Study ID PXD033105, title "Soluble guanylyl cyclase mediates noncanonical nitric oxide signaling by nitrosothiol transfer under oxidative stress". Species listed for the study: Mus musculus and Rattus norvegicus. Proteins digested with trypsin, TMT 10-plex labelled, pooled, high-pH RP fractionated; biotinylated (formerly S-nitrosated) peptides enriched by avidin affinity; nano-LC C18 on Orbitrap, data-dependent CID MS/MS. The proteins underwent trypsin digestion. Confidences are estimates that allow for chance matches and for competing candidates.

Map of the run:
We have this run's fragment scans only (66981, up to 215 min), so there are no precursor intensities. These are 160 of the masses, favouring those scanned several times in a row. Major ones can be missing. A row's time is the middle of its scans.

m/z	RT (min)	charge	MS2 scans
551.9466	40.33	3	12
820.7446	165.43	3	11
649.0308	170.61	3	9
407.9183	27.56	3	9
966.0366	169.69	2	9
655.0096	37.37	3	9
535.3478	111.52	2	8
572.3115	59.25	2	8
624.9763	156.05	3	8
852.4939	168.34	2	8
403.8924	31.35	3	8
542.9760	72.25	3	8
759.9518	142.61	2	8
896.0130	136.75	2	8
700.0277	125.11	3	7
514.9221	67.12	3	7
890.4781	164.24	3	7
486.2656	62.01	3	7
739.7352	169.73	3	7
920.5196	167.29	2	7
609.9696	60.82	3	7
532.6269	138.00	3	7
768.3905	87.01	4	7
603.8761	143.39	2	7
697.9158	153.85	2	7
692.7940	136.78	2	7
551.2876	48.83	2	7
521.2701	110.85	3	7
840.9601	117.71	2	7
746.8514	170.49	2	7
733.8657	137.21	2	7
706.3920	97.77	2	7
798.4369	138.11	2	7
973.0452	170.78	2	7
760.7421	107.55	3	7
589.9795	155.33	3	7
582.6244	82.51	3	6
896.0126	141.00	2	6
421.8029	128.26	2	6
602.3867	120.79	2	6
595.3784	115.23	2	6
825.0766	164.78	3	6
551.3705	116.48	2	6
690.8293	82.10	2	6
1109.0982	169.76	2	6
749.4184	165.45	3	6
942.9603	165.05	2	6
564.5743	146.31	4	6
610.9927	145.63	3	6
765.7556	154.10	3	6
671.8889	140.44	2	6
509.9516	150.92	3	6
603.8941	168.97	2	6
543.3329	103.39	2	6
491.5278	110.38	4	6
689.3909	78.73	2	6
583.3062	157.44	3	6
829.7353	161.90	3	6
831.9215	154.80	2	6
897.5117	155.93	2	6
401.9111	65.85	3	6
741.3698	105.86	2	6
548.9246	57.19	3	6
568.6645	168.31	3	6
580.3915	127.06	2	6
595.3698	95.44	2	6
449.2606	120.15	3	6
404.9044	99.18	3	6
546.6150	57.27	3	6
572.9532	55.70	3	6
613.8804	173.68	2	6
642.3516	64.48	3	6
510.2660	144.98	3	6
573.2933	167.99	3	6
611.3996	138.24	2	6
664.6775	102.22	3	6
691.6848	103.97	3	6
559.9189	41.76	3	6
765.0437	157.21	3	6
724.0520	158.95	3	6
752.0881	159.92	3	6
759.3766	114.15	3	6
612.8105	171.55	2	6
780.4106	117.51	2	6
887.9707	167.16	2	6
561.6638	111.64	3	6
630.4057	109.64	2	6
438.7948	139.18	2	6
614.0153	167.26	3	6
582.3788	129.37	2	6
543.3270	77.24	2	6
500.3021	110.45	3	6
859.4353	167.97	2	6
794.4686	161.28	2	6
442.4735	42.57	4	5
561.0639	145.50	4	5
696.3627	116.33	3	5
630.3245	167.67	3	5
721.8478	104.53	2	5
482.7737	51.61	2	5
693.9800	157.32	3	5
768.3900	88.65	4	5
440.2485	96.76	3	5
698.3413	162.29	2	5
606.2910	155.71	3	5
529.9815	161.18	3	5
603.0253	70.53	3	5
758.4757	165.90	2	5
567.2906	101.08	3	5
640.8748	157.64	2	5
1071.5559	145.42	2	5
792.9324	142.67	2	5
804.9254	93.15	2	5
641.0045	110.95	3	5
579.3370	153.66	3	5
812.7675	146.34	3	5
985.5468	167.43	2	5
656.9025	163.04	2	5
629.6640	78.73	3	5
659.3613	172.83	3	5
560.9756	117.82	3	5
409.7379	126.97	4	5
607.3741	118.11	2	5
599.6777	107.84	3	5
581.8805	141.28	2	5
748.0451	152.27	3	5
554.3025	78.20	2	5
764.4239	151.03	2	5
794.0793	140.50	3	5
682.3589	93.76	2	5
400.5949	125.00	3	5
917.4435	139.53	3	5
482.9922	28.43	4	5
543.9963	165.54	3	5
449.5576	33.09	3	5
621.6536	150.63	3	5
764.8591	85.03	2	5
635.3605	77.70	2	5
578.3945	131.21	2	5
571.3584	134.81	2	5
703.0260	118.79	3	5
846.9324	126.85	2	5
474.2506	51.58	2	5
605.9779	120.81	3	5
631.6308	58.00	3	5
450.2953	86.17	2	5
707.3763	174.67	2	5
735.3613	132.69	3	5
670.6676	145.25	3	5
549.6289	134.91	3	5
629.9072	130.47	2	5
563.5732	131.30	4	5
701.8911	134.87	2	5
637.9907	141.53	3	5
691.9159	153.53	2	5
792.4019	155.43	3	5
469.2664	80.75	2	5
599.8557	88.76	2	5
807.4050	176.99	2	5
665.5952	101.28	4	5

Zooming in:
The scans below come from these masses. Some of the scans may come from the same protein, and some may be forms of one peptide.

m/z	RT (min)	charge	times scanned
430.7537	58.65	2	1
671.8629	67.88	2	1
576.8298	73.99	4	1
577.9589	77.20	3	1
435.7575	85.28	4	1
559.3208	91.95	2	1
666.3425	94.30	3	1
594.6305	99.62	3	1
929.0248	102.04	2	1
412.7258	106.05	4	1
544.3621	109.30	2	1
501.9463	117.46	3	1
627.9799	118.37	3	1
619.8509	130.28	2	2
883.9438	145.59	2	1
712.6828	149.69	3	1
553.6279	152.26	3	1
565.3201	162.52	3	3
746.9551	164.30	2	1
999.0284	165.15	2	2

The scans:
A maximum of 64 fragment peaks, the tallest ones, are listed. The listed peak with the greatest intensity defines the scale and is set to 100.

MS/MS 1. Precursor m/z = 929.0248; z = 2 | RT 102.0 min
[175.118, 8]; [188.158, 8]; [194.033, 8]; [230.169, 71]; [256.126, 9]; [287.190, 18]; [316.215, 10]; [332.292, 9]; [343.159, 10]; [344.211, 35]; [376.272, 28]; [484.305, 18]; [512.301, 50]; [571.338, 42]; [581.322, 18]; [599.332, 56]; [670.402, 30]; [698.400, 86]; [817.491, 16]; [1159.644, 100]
Peak annotations:
y1 +K[TMT6plex] 376.272
y6 817.491
y10 1159.644
b1 +[TMT6plex]-G 287.190
b2 +G 344.211
b4 +PA 512.301
b5 +S 599.332
b6 +V 698.400
b5-18 581.322
a2 316.215
a4 484.305
a5 571.338
a6 670.402
PAS internal 256.126
PSAS internal 343.159
intact tag 230.169
Peptide candidates:
#1 [TMT6plex]-GGPASVPSASPGTSVK[TMT6plex] | 90%
From: Cytoplasmic dynein 1 light intermediate chain 2 (Dync1li2, Q62698, Rattus norvegicus)

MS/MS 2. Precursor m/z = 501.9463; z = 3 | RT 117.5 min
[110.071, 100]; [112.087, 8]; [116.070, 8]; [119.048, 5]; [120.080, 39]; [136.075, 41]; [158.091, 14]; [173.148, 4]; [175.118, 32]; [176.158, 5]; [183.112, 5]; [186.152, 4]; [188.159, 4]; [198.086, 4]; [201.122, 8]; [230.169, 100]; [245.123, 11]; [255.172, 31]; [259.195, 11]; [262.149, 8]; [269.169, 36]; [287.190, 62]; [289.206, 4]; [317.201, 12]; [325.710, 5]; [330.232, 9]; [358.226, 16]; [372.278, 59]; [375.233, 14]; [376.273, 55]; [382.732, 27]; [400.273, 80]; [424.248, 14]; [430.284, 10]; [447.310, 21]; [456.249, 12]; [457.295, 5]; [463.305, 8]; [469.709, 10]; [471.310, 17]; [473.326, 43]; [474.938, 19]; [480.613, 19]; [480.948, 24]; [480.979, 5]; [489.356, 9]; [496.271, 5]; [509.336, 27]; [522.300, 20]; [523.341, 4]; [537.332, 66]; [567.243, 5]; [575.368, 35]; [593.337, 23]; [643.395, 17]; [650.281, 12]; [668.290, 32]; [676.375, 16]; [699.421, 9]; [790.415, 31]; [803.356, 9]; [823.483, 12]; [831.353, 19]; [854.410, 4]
Peak annotations:
y1 +R 175.118
y2 +S 262.149
y3 +I 375.233
y4 +F 522.300
y5 +A 593.337
y7 +NM[Oxidation] 854.410
b1 +[TMT6plex]-G 287.190
b2 +L 400.273
b3 +H 537.332
b3^2 269.169
b4^2 +L 325.710
b5^2 +N 382.732
b6^2 +M[Oxidation] 456.249
y1-17 158.091
y2-17 245.123
y6-64 676.375
y7-64 790.415
a1 259.195
a2 372.278
a3 509.336
parent-64^3 480.613
parent-17^3 496.271
IS-18 internal 183.112
IS internal 201.122
immonium H 110.071
immonium R-17 112.087
immonium F 120.080
intact tag 230.169
parent-64^3 iso1 480.948
Peptide candidates:
#1 [TMT6plex]-GLHLNM[Oxidation]AFISR | 99%
From: Epoxide hydrolase 1 (Ephx1, P07687, Rattus norvegicus)
Apparently also in the isolation window: [TMT6plex]-STC[Methylthio]TYVGAAK[TMT6plex] (3+, m/z 502.27): y1 376.273, y2 447.310, b3 567.243, y4 575.368, b4 668.290, b5 831.353

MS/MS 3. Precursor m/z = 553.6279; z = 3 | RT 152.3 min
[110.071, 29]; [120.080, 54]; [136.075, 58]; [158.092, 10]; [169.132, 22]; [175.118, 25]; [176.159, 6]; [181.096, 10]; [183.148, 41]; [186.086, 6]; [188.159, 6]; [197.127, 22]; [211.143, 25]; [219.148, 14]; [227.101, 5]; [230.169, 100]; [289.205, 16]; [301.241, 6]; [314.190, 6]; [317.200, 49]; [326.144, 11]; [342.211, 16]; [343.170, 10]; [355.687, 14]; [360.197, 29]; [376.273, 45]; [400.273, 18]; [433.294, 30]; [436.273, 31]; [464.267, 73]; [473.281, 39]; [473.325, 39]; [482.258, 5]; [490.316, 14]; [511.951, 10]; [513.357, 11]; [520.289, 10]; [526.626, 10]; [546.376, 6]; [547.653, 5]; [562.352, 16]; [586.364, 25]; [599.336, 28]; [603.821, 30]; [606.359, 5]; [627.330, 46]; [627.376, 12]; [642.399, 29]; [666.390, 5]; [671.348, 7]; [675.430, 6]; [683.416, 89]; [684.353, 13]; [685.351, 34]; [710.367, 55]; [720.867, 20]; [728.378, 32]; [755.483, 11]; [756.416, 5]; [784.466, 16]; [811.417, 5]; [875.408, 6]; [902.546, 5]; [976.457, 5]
Peak annotations:
y1 +R 175.118
y3 +GQ 360.197
y4 +L 473.281
y5 +L 586.364
y6 +P 683.416
y6^2 342.211
y7 +T 784.466
b1 +[TMT6plex]-S 317.200
b2 +F 464.267
b3 +Y 627.330
b4 +T 728.378
b5 +M[Oxidation] 875.408
b6 +T 976.457
y1-17 158.092
y3-17 343.170
y6-17 666.390
b4-18 710.367
b5-64 811.417
a1 289.205
a2 436.273
a3 599.336
PL-28 internal 183.148
GQ internal 186.086
PL internal 211.143
immonium F 120.080
immonium Y 136.075
intact tag 230.169
Peptide candidates:
#1 [TMT6plex]-SFYTM[Oxidation]TPLLGQR | 99%
From: Epoxide hydrolase 1 (Ephx1, P07687, Rattus norvegicus)

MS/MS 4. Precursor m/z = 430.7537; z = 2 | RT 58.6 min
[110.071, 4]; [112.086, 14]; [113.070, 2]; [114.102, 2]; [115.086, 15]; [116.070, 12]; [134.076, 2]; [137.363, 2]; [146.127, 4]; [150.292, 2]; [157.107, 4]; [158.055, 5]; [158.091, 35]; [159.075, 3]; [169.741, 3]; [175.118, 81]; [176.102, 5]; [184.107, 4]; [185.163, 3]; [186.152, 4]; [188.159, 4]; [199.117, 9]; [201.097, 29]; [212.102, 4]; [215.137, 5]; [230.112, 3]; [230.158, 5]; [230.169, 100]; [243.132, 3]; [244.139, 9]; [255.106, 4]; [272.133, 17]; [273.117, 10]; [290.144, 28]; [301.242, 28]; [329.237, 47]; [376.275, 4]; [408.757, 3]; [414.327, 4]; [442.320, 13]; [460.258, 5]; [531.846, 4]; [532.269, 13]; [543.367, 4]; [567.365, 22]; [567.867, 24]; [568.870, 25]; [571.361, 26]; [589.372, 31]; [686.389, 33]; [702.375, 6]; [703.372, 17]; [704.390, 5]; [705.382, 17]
Peak annotations: none
Peptide candidates: unidentified

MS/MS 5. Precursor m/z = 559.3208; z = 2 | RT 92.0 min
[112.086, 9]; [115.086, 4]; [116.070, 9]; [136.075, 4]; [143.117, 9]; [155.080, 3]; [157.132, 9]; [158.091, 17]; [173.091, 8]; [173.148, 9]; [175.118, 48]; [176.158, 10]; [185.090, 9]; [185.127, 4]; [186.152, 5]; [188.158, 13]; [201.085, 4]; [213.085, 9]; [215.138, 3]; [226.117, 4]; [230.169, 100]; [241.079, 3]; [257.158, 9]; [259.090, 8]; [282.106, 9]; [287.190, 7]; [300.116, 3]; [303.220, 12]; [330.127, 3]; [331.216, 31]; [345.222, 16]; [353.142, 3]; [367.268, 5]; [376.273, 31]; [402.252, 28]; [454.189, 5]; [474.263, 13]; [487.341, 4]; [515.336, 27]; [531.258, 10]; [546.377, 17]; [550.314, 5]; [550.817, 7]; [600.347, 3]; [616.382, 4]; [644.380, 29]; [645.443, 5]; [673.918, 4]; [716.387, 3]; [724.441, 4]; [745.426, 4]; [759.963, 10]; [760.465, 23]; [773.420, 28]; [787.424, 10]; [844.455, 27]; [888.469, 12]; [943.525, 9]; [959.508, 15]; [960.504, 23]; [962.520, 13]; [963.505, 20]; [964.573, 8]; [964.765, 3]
Peak annotations:
y1 +R 175.118
y3 +AV 345.222
y4 +E 474.263
y6 +LE 716.387
y7 +A 787.424
b1 +[TMT6plex]-T 331.216
b2 +A 402.252
b3 +L 515.336
b4 +E 644.380
b5 +E 773.420
b6 +A 844.455
b7 +V 943.525
y1-17 158.091
y2-17 257.158
a1 303.220
a3 487.341
a4 616.382
a5 745.426
parent-18^2 550.314
EEA internal 330.127
immonium R-17 112.086
intact tag 230.169
Peptide candidates:
#1 [TMT6plex]-TALEEAVR | 99%
From: Metallo-beta-lactamase domain-containing protein 1 (Mblac1, Q6AYD1, Rattus norvegicus)

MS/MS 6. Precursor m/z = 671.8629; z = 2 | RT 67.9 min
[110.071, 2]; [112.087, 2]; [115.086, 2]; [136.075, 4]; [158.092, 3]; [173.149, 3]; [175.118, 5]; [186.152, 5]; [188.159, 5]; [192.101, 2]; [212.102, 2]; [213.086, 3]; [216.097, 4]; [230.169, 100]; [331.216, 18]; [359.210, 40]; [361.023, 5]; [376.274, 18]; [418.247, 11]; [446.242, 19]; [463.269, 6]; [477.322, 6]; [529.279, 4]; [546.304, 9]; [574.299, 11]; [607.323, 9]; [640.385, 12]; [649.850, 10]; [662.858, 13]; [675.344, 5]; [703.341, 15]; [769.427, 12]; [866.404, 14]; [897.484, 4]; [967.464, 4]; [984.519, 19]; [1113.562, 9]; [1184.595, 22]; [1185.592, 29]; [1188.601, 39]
Peak annotations:
y1 +K[TMT6plex] 376.274
y2 +T 477.322
y3 +Y 640.385
y4 +E 769.427
y5 +Q 897.484
y6 +S 984.519
b1 +[TMT6plex]-E 359.210
b2 +S 446.242
b3 +Q 574.299
b4 +E 703.341
b5 +Y 866.404
a1 331.216
a2 418.247
a3 546.304
a4 675.344
parent-18^2 662.858
SQ internal 216.097
immonium Y 136.075
intact tag 230.169
Peptide candidates:
#1 [TMT6plex]-ESQEYTK[TMT6plex] | 99%
From: Phosphorylated adapter RNA export protein (Phax, Q63068, Rattus norvegicus)

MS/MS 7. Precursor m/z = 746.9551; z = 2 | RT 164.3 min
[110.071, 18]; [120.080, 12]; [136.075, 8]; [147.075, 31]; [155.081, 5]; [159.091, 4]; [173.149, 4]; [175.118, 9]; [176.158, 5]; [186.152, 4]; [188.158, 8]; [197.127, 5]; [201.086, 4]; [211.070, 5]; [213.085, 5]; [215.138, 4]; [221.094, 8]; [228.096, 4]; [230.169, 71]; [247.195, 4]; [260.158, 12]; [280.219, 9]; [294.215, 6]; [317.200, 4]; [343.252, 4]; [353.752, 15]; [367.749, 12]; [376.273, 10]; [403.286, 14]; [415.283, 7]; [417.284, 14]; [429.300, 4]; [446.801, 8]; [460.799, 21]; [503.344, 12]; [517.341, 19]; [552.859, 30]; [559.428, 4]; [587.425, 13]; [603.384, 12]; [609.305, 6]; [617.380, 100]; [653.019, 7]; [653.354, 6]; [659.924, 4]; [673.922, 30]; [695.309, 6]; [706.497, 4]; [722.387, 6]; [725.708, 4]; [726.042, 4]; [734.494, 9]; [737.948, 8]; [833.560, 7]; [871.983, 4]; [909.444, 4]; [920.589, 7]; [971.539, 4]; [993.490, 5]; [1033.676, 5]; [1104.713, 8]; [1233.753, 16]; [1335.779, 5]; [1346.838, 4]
Peak annotations:
y1 +Q 147.075
y2 +L 260.158
b1 +[TMT6plex]-K[TMT6plex] 587.425
b2 +F 734.494
b3 +V 833.560
b4 +S 920.589
b4^2 460.799
b5 +L 1033.676
b5^2 517.341
b6 +A 1104.713
b6^2 552.859
b7 +E 1233.753
b7^2 617.380
b8 +L 1346.838
b8^2 673.922
a1 559.428
a2 706.497
parent-18^2 737.948
AE internal 201.086
immonium F 120.080
intact tag 230.169
Peptide candidates:
#1 [TMT6plex]-K[TMT6plex]FVSLAELQ | 99%
From: Epoxide hydrolase 1 (Ephx1, P07687, Rattus norvegicus)

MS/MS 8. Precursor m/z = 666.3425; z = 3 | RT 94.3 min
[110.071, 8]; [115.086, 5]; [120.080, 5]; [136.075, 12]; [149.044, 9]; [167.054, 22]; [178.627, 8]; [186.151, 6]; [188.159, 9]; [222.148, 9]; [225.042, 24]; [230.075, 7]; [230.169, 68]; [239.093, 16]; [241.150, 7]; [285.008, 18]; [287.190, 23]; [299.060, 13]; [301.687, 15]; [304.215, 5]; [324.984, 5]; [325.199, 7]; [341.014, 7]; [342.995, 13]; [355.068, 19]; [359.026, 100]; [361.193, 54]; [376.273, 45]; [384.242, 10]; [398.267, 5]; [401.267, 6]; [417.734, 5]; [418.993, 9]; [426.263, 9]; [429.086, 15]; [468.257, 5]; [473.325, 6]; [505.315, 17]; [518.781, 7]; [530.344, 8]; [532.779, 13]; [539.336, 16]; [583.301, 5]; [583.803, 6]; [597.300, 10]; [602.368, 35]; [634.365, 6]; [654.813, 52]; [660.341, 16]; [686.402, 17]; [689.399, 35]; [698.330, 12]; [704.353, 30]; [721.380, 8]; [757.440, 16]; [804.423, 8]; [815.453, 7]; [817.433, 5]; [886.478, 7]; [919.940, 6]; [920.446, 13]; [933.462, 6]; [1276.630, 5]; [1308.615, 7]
Peak annotations:
y1 +K[TMT6plex] 376.273
y2 +E 505.315
y3 +P 602.368
y3^2 301.687
y4 +S 689.399
y5 +D 804.423
y6 +E 933.462
y9 +ITE 1276.630
b1 +[TMT6plex]-G 287.190
b2^2 +R 222.148
b4 +YD 721.380
b4^2 361.193
b5^2 +I 417.734
b6^2 +T 468.257
b7^2 +E 532.779
b8^2 +E 597.300
b9 +D 1308.615
b9^2 654.813
b10^2 +S 698.330
b2-17 426.263
b4-17 704.353
b5-17 817.433
parent-18^3 660.341
immonium Y 136.075
intact tag 230.169
Peptide candidates:
#1 [TMT6plex]-GRYDITEEDSPEK[TMT6plex] | 99%
From: Phosphorylated adapter RNA export protein (Phax, Q63068, Rattus norvegicus)

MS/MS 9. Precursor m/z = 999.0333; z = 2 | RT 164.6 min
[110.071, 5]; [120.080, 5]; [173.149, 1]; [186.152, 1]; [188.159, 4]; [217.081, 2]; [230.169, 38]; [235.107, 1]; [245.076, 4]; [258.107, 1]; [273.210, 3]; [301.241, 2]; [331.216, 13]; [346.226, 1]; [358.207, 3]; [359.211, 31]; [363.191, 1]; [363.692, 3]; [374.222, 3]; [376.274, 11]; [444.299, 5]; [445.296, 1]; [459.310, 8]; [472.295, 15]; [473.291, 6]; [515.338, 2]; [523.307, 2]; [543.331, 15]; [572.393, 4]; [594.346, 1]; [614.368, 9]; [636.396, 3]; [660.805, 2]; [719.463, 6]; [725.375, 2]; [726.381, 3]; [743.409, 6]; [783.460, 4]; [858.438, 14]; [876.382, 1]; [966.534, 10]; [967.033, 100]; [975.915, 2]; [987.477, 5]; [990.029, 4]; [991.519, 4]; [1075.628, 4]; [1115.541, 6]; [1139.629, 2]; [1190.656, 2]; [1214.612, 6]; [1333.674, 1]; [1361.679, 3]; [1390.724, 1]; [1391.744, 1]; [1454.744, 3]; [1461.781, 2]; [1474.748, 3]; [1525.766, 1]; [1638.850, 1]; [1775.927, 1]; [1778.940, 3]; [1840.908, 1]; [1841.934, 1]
Peak annotations:
y1 +K[TMT6plex] 376.274
y2 +M[Oxidation] 523.307
y3 +L 636.396
y4 +F 783.460
y7 +EQV 1139.629
y10 +AED 1454.744
y11 +A 1525.766
y12 +L 1638.850
b1 +[TMT6plex]-E 359.211
b2 +L 472.295
b3 +A 543.331
b4 +A 614.368
b5 +E 743.409
b6 +D 858.438
b7 +E 987.477
b8 +Q 1115.541
b9 +V 1214.612
b10 +F 1361.679
b11 +L 1474.748
y2-64 459.310
y3-64 572.393
y4-64 719.463
y7-64 1075.628
y8-64 1190.656
y11-64 1461.781
a1 331.216
a2 444.299
a3 515.338
a10 1333.674
parent-64^2 967.033
parent-18^2 990.029
ED-28 internal 217.081
ED internal 245.076
EQ internal 258.107
immonium F 120.080
intact tag 230.169
Peptide candidates:
#1 [TMT6plex]-ELAAEDEQVFLM[Oxidation]K[TMT6plex] | 99%
From: Cytoplasmic dynein 1 light intermediate chain 2 (Dync1li2, Q62698, Rattus norvegicus)

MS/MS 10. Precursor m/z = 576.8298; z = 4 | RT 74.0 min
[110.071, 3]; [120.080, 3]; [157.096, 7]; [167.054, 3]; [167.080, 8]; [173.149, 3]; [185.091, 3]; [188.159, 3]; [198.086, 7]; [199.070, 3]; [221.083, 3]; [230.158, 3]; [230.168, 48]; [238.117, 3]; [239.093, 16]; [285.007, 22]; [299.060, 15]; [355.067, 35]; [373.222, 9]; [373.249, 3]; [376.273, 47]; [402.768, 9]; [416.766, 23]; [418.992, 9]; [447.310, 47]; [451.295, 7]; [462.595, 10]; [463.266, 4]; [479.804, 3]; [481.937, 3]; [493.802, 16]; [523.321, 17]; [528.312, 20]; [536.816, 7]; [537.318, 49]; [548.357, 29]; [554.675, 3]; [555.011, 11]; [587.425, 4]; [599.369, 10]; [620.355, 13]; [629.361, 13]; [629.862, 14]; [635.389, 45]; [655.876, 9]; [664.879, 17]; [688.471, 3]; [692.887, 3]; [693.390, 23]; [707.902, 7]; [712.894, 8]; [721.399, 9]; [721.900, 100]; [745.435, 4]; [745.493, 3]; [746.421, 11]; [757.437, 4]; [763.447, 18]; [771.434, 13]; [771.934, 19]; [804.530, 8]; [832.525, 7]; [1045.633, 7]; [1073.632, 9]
Peak annotations:
y1 +K[TMT6plex] 376.273
y2 +A 447.310
y3 +T 548.357
y4 +S 635.389
y5 +Q 763.447
b1 +[TMT6plex]-K[TMT6plex] 587.425
b2 +T 688.471
b3 +G 745.493
b3^2 373.249
b4 +S 832.525
b4^2 416.766
b6^2 +PG 493.802
b7 +S 1073.632
b7^2 537.318
b9^2 +PS 629.361
b10^2 +A 664.879
b11^2 +G 693.390
b12^2 +G 721.900
b13^2 +V 771.434
y5-18 745.435
y5-17 746.421
y5-18^2 373.222
b7-18^2 528.312
b9-18^2 620.355
b10-18^2 655.876
b12-18^2 712.894
a4 804.530
a7 1045.633
GV internal 157.096
SP-18 internal 167.080
SP internal 185.091
intact tag 230.168
b9^2 iso1 629.862
b13^2 iso1 771.934
Peptide candidates:
#1 [TMT6plex]-K[TMT6plex]TGSPGSPSAGGVQSTAK[TMT6plex] | 99%
From: Cytoplasmic dynein 1 light intermediate chain 2 (Dync1li2, Q62698, Rattus norvegicus)

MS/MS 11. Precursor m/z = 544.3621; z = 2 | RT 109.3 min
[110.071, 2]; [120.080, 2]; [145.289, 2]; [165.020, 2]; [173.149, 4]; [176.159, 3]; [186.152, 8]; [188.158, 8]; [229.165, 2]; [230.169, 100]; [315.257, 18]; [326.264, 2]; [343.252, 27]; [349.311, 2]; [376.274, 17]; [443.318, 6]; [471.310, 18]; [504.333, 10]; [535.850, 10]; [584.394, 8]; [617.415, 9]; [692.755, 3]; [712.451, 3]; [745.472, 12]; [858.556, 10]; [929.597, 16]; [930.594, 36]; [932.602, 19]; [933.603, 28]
Peak annotations: none
Peptide candidates: none found

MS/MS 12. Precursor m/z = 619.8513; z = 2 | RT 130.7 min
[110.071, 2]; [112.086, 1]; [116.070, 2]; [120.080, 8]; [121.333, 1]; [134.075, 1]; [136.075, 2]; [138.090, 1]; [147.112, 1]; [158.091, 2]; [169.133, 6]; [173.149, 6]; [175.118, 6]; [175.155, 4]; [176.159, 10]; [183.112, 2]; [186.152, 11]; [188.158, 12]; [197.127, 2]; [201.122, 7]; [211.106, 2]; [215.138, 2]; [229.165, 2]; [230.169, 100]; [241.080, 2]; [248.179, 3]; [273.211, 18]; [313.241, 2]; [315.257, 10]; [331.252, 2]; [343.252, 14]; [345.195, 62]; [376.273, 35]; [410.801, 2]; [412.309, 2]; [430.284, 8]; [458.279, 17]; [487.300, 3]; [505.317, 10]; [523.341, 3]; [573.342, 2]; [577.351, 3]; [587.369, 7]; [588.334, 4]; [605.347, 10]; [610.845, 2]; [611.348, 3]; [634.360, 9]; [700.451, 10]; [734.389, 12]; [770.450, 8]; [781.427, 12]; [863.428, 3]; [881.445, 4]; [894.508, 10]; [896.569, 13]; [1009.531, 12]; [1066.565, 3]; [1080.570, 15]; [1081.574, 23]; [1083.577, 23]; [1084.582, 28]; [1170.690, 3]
Peak annotations: none
Peptide candidates: none found

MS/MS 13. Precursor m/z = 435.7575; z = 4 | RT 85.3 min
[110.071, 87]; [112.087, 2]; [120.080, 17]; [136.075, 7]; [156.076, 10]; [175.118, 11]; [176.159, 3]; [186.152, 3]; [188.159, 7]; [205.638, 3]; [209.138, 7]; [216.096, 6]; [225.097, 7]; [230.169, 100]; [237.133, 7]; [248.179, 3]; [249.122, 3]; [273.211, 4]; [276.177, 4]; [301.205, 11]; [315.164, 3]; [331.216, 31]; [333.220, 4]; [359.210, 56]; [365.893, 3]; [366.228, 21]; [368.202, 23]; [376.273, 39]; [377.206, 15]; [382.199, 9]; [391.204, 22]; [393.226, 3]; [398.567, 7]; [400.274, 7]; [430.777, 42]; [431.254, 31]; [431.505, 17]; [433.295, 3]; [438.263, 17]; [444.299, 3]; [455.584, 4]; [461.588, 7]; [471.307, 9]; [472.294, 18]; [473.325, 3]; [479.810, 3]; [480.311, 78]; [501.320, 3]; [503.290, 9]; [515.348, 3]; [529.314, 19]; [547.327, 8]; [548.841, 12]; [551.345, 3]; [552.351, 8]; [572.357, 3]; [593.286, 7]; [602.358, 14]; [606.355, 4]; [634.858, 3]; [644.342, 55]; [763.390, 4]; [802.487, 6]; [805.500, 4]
Peak annotations:
y1 +K[TMT6plex] 376.273
y5^2 430.777
y6^2 +V 480.311
y7^2 +H 548.841
y7^3 366.228
y8^2 +D 606.355
y9^2 +G 634.858
b1 +[TMT6plex]-E 359.210
b2 +L 472.294
b3 +G 529.314
b4 +D 644.342
b5^2 +H 391.204
b10^3 455.584
y2-17 515.348
y6-18^2 471.307
b5-18 763.390
b5-18^2 382.199
a1 331.216
a2 444.299
a3 501.320
parent-18^4 431.254
parent-17^4 431.505
HV-28 internal 209.138
TN internal 216.096
HV internal 237.133
VTN internal 315.164
immonium H 110.071
immonium R-17 112.087
intact tag 230.169
Peptide candidates:
#1 [TMT6plex]-ELGDHVTNLRK[TMT6plex] | 99%
From: Ferritin heavy chain (Fth1, P19132, Rattus norvegicus)

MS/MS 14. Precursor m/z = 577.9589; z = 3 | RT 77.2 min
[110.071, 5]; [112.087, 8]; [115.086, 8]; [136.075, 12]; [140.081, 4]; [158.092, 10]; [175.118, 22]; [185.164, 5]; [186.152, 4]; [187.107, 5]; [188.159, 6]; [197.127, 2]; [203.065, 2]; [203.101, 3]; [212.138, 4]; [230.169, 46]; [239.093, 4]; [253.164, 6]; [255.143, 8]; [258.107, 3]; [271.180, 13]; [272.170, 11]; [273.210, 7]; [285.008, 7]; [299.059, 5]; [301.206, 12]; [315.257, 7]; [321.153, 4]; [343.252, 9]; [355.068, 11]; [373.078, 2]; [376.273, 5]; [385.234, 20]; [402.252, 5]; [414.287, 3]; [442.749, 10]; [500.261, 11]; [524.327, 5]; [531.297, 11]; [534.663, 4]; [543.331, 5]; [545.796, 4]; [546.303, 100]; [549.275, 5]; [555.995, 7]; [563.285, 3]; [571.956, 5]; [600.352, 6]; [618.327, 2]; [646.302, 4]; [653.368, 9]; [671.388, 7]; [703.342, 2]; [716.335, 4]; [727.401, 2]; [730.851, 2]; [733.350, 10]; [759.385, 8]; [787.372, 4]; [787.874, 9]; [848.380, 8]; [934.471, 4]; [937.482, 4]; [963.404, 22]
Peak annotations:
y1 +R 175.118
y2 +P 272.170
y4^2 +LR 271.180
y6^2 +VE 385.234
y7^2 +D 442.749
y8^2 +D 500.261
y12^2 716.335
b1 +[TMT6plex]-A 301.206
b2 +T 402.252
b3 +E 531.297
b4 +S 618.327
b5 +D 733.350
b6 +D 848.380
b7 +D 963.404
b11^2 730.851
y1-17 158.092
y2-17 255.143
y4-17 524.327
y5-17 653.368
a1 273.210
parent-18^3 571.956
immonium R-17 112.087
intact tag 230.169
Peptide candidates:
#1 [TMT6plex]-ATESDDDVELRPR | 99%
From: Eukaryotic translation initiation factor 2-alpha kinase 3 (Eif2ak3, Q9Z1Z1, Rattus norvegicus)

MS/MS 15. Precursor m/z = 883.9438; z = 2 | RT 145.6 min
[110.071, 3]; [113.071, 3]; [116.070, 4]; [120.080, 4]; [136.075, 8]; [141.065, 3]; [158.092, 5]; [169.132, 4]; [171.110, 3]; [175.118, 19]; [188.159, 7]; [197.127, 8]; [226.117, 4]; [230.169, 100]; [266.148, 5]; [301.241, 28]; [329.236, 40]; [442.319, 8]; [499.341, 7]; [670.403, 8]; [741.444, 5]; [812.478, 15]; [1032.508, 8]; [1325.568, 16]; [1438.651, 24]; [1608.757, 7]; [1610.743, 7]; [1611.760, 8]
Peak annotations:
y1 +R 175.118
y14 1325.568
y15 +L 1438.651
b1 +[TMT6plex]-V 329.236
b2 +L 442.319
b3 +G 499.341
b6 +GGG 670.403
b7 +A 741.444
b8 +A 812.478
b10 +C[Methylthio]A 1032.508
y1-17 158.092
a1 301.241
PV-28 internal 169.132
LG internal 171.110
PV internal 197.127
immonium Y 136.075
intact tag 230.169
Peptide candidates:
#1 [TMT6plex]-VLGGGGAAC[Methylthio]APVSNYR | 99%
From: Phosphorylated adapter RNA export protein (Phax, Q63068, Rattus norvegicus)

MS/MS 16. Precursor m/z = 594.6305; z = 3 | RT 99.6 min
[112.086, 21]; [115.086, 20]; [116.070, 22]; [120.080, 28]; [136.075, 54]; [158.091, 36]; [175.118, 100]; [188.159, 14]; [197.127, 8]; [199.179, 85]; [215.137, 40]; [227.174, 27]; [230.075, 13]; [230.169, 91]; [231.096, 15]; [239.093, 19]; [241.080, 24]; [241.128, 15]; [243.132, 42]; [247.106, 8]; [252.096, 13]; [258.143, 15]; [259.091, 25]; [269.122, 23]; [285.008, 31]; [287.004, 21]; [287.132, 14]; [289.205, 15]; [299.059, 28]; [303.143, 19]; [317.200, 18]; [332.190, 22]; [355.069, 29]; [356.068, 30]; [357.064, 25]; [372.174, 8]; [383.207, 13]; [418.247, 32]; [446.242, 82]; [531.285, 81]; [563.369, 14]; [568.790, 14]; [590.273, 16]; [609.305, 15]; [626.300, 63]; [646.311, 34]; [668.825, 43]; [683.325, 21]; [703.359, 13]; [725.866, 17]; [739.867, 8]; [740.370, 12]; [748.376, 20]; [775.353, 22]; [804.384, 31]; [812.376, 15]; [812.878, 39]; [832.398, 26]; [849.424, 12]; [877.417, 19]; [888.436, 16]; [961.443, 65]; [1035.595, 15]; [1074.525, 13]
Peak annotations:
y1 +R 175.118
y5 531.285
y6 +D 646.311
y7 +E 775.353
y8 +L 888.436
y11^2 +YRE 668.825
b1 +[TMT6plex]-S 317.200
b2 +E 446.242
b3 +Y 609.305
b4^2 +R 383.207
b7^2 +ELE 568.790
b8^2 +D 626.300
b10^2 +GG 683.325
b11^2 +L 739.867
b12^2 +E 804.384
y1-17 158.091
y2-17 287.132
b4-17 748.376
b5-17 877.417
a1 289.205
a2 418.247
EL-28 internal 215.137
DGG internal 230.075
EL internal 243.132
ELE internal 372.174
immonium R-17 112.086
immonium Y 136.075
intact tag 230.169
b11^2 iso1 740.370
Peptide candidates:
#1 [TMT6plex]-SEYRELEDGGLER | 99%
From: Epoxide hydrolase 1 (Ephx1, P07687, Rattus norvegicus)

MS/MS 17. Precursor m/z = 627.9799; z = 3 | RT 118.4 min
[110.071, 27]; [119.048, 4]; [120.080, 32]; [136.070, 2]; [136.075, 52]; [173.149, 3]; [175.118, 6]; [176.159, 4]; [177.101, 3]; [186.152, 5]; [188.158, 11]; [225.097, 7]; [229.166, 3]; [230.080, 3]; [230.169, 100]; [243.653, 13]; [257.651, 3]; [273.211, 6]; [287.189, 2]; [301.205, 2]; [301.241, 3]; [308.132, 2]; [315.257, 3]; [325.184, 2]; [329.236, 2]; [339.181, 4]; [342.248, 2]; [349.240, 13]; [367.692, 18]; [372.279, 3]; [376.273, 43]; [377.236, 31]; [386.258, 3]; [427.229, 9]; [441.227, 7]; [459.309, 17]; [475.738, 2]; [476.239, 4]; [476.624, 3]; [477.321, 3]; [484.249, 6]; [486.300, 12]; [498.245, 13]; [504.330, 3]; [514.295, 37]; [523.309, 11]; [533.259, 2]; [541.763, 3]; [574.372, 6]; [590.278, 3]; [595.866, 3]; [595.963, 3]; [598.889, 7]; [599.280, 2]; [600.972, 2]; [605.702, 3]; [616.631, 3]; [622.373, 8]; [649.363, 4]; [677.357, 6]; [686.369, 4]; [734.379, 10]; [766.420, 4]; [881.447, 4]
Peak annotations:
y1 +K[TMT6plex] 376.273
y2 +M[Oxidation] 523.309
y3 +Y 686.369
b1 +[TMT6plex]-F 377.236
b2 +H 514.295
b2^2 257.651
b3 +Y 677.357
b3^2 339.181
b4 +G 734.379
b4^2 367.692
b5 +F 881.447
b5^2 441.227
b6^2 +N 498.245
b7^2 +S 541.763
y2-64 459.309
y3-64 622.373
b8-17^2 590.278
a1 349.240
a2 486.300
a3 649.363
immonium H 110.071
immonium F 120.080
immonium Y 136.075
intact tag 230.169
Peptide candidates:
#1 [TMT6plex]-FHYGFNSNYM[Oxidation]K[TMT6plex] | 99%
From: Epoxide hydrolase 1 (Ephx1, P07687, Rattus norvegicus)

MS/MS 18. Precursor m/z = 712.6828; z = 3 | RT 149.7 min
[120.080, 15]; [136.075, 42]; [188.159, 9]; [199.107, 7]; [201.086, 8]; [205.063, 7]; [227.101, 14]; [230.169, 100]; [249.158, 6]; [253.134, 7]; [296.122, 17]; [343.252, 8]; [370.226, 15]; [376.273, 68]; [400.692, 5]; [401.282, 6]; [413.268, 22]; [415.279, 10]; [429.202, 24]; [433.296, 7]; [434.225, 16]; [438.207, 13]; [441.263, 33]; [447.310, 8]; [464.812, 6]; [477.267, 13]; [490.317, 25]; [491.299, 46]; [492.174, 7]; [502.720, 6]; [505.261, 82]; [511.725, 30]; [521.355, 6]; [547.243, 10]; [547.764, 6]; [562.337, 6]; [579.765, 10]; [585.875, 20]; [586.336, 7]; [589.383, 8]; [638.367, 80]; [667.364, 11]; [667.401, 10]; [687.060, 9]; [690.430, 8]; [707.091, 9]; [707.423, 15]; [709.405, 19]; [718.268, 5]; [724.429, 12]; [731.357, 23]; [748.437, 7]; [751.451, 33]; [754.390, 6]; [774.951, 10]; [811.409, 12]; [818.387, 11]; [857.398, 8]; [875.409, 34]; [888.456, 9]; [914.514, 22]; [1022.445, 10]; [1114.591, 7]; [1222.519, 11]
Peak annotations:
y1 +K[TMT6plex] 376.273
y2 +D 491.299
y3 +F 638.367
y4 +L 751.451
y5 +Y 914.514
y7 +AE 1114.591
b2 +[TMT6plex]-M[Oxidation]G 434.225
b3 +A 505.261
b5 +PE 731.357
b6 +S 818.387
b7 +G 875.409
b8 +M[Oxidation] 1022.445
b10 +AE 1222.519
b2-64 370.226
b3-64 441.263
b6-64 754.390
b7-64 811.409
b7-18 857.398
a3 477.267
PE-28 internal 199.107
AE internal 201.086
GM[Oxidation] internal 205.063
PE internal 227.101
immonium F 120.080
immonium Y 136.075
intact tag 230.169
Peptide candidates:
#1 [TMT6plex]-M[Oxidation]GAPESGM[Oxidation]AEYLFDK[TMT6plex] | 99%
From: Ferritin heavy chain (Fth1, P19132, Rattus norvegicus)

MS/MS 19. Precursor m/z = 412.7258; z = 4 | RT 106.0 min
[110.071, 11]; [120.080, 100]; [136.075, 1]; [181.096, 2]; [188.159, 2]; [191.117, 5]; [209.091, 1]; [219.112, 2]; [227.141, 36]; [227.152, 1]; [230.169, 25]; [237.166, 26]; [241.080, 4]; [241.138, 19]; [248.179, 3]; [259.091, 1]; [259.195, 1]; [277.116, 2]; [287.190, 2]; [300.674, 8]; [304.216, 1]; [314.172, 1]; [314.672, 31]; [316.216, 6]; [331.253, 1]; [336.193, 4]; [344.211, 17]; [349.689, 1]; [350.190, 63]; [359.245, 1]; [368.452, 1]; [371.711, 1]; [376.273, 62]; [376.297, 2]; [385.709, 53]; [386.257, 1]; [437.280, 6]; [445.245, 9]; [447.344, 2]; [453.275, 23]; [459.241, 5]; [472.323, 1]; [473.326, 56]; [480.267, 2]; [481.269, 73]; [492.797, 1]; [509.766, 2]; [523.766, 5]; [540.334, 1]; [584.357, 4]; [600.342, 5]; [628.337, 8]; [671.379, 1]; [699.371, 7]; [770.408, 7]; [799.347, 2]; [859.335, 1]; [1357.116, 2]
Peak annotations:
y1 +K[TMT6plex] 376.273
y2 +P 473.326
y2^2 237.166
b1 +[TMT6plex]-G 287.190
b2 +G 344.211
b3 +H 481.269
b3^2 241.138
b4 +F 628.337
b4^2 314.672
b5 +A 699.371
b5^2 350.190
b6 +A 770.408
b6^2 385.709
b7^2 +F 459.241
b8^2 +E 523.766
y1-17 359.245
y3-18 584.357
a1 259.195
a2 316.216
a3 453.275
a4 600.342
a5 671.379
FA-28 internal 191.117
FA internal 219.112
EE-18 internal 241.080
EE internal 259.091
FE internal 277.116
immonium H 110.071
immonium F 120.080
intact tag 230.169
Peptide candidates:
#1 [TMT6plex]-GGHFAAFEEPK[TMT6plex] | 99%
From: Epoxide hydrolase 1 (Ephx1, P07687, Rattus norvegicus)

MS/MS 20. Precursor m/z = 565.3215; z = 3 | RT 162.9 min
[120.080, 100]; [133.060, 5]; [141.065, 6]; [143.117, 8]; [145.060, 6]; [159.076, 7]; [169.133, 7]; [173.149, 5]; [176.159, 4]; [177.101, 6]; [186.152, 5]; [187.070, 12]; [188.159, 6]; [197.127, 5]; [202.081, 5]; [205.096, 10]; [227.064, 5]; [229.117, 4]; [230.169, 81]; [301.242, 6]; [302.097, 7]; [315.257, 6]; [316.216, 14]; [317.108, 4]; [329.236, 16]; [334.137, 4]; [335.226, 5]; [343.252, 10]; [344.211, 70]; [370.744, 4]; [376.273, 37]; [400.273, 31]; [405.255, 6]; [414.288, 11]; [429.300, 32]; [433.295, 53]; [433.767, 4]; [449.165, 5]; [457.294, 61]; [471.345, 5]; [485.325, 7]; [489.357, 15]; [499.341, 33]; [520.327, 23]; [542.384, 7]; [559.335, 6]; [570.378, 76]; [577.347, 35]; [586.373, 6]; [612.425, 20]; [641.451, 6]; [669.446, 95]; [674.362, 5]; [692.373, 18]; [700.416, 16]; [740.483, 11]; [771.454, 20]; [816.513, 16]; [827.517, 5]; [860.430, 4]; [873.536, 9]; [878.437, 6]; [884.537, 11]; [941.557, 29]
Peak annotations:
y1 +K[TMT6plex] 376.273
y2 +G 433.295
y3 +S 520.327
y4 +G 577.347
y5 +D 692.373
y7 +GE 878.437
b1 +[TMT6plex]-N 344.211
b2 +I 457.294
b3 +L 570.378
b4 +V 669.446
b5 +F 816.513
b6 +G 873.536
y4-18 559.335
y5-18 674.362
y7-18 860.430
a1 316.216
a2 429.300
a3 542.384
a4 641.451
GS internal 145.060
GE-28 internal 159.076
FG-28 internal 177.101
GE internal 187.070
GSG internal 202.081
FG internal 205.096
GED internal 302.097
DGSG internal 317.108
FGE internal 334.137
FGED internal 449.165
immonium F 120.080
intact tag 230.169
Peptide candidates:
#1 [TMT6plex]-NILVFGEDGSGK[TMT6plex] | 99%
From: Cytoplasmic dynein 1 light intermediate chain 2 (Dync1li2, Q62698, Rattus norvegicus)

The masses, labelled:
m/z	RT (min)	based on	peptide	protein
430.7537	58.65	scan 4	not assigned	-
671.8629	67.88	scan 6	[TMT6plex]-ESQEYTK[TMT6plex]	Phax
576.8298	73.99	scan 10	[TMT6plex]-K[TMT6plex]TGSPGSPSAGGVQSTAK[TMT6plex]	Dync1li2
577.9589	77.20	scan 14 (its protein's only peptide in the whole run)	[TMT6plex]-ATESDDDVELRPR	Eif2ak3 (rests on one peptide)
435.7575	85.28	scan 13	[TMT6plex]-ELGDHVTNLRK[TMT6plex]	Fth1
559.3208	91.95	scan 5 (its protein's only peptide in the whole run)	[TMT6plex]-TALEEAVR	Mblac1 (rests on one peptide)
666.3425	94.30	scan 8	[TMT6plex]-GRYDITEEDSPEK[TMT6plex]	Phax
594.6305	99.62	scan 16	[TMT6plex]-SEYRELEDGGLER	Ephx1
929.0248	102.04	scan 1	[TMT6plex]-GGPASVPSASPGTSVK[TMT6plex]	Dync1li2
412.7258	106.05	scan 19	[TMT6plex]-GGHFAAFEEPK[TMT6plex]	Ephx1
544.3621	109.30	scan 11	not assigned	-
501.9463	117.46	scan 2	[TMT6plex]-GLHLNM[Oxidation]AFISR	Ephx1
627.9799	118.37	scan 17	[TMT6plex]-FHYGFNSNYM[Oxidation]K[TMT6plex]	Ephx1
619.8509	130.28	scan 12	not assigned	-
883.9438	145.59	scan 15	[TMT6plex]-VLGGGGAAC[Methylthio]APVSNYR	Phax
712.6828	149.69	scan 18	[TMT6plex]-M[Oxidation]GAPESGM[Oxidation]AEYLFDK[TMT6plex]	Fth1
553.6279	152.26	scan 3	[TMT6plex]-SFYTM[Oxidation]TPLLGQR	Ephx1
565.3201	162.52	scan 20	[TMT6plex]-NILVFGEDGSGK[TMT6plex]	Dync1li2
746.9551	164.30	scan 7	[TMT6plex]-K[TMT6plex]FVSLAELQ	Ephx1
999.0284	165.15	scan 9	[TMT6plex]-ELAAEDEQVFLM[Oxidation]K[TMT6plex]	Dync1li2

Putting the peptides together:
- Scans 1, 9, 10 and 20: 4 peptides of Cytoplasmic dynein 1 light intermediate chain 2 (Dync1li2, Q62698, Rattus norvegicus). These scans cover residues 56-67, 353-365, 384-399 and 426-443 of its 497 residues.
- Scans 2, 3, 7, 16, 17 and 19: 6 peptides of Epoxide hydrolase 1 (Ephx1, P07687, Rattus norvegicus). These scans cover residues 81-91, 245-267, 335-347, 429-439 and 447-455 of its 455 residues.
- Scans 6, 8 and 15: 3 peptides of Phosphorylated adapter RNA export protein (Phax, Q63068, Rattus norvegicus). These scans cover residues 34-49, 154-160 and 208-220 of its 385 residues.
- Scans 13 and 18: 2 peptides of Ferritin heavy chain (Fth1, P19132, Rattus norvegicus). These scans cover residues 148-173 of its 182 residues.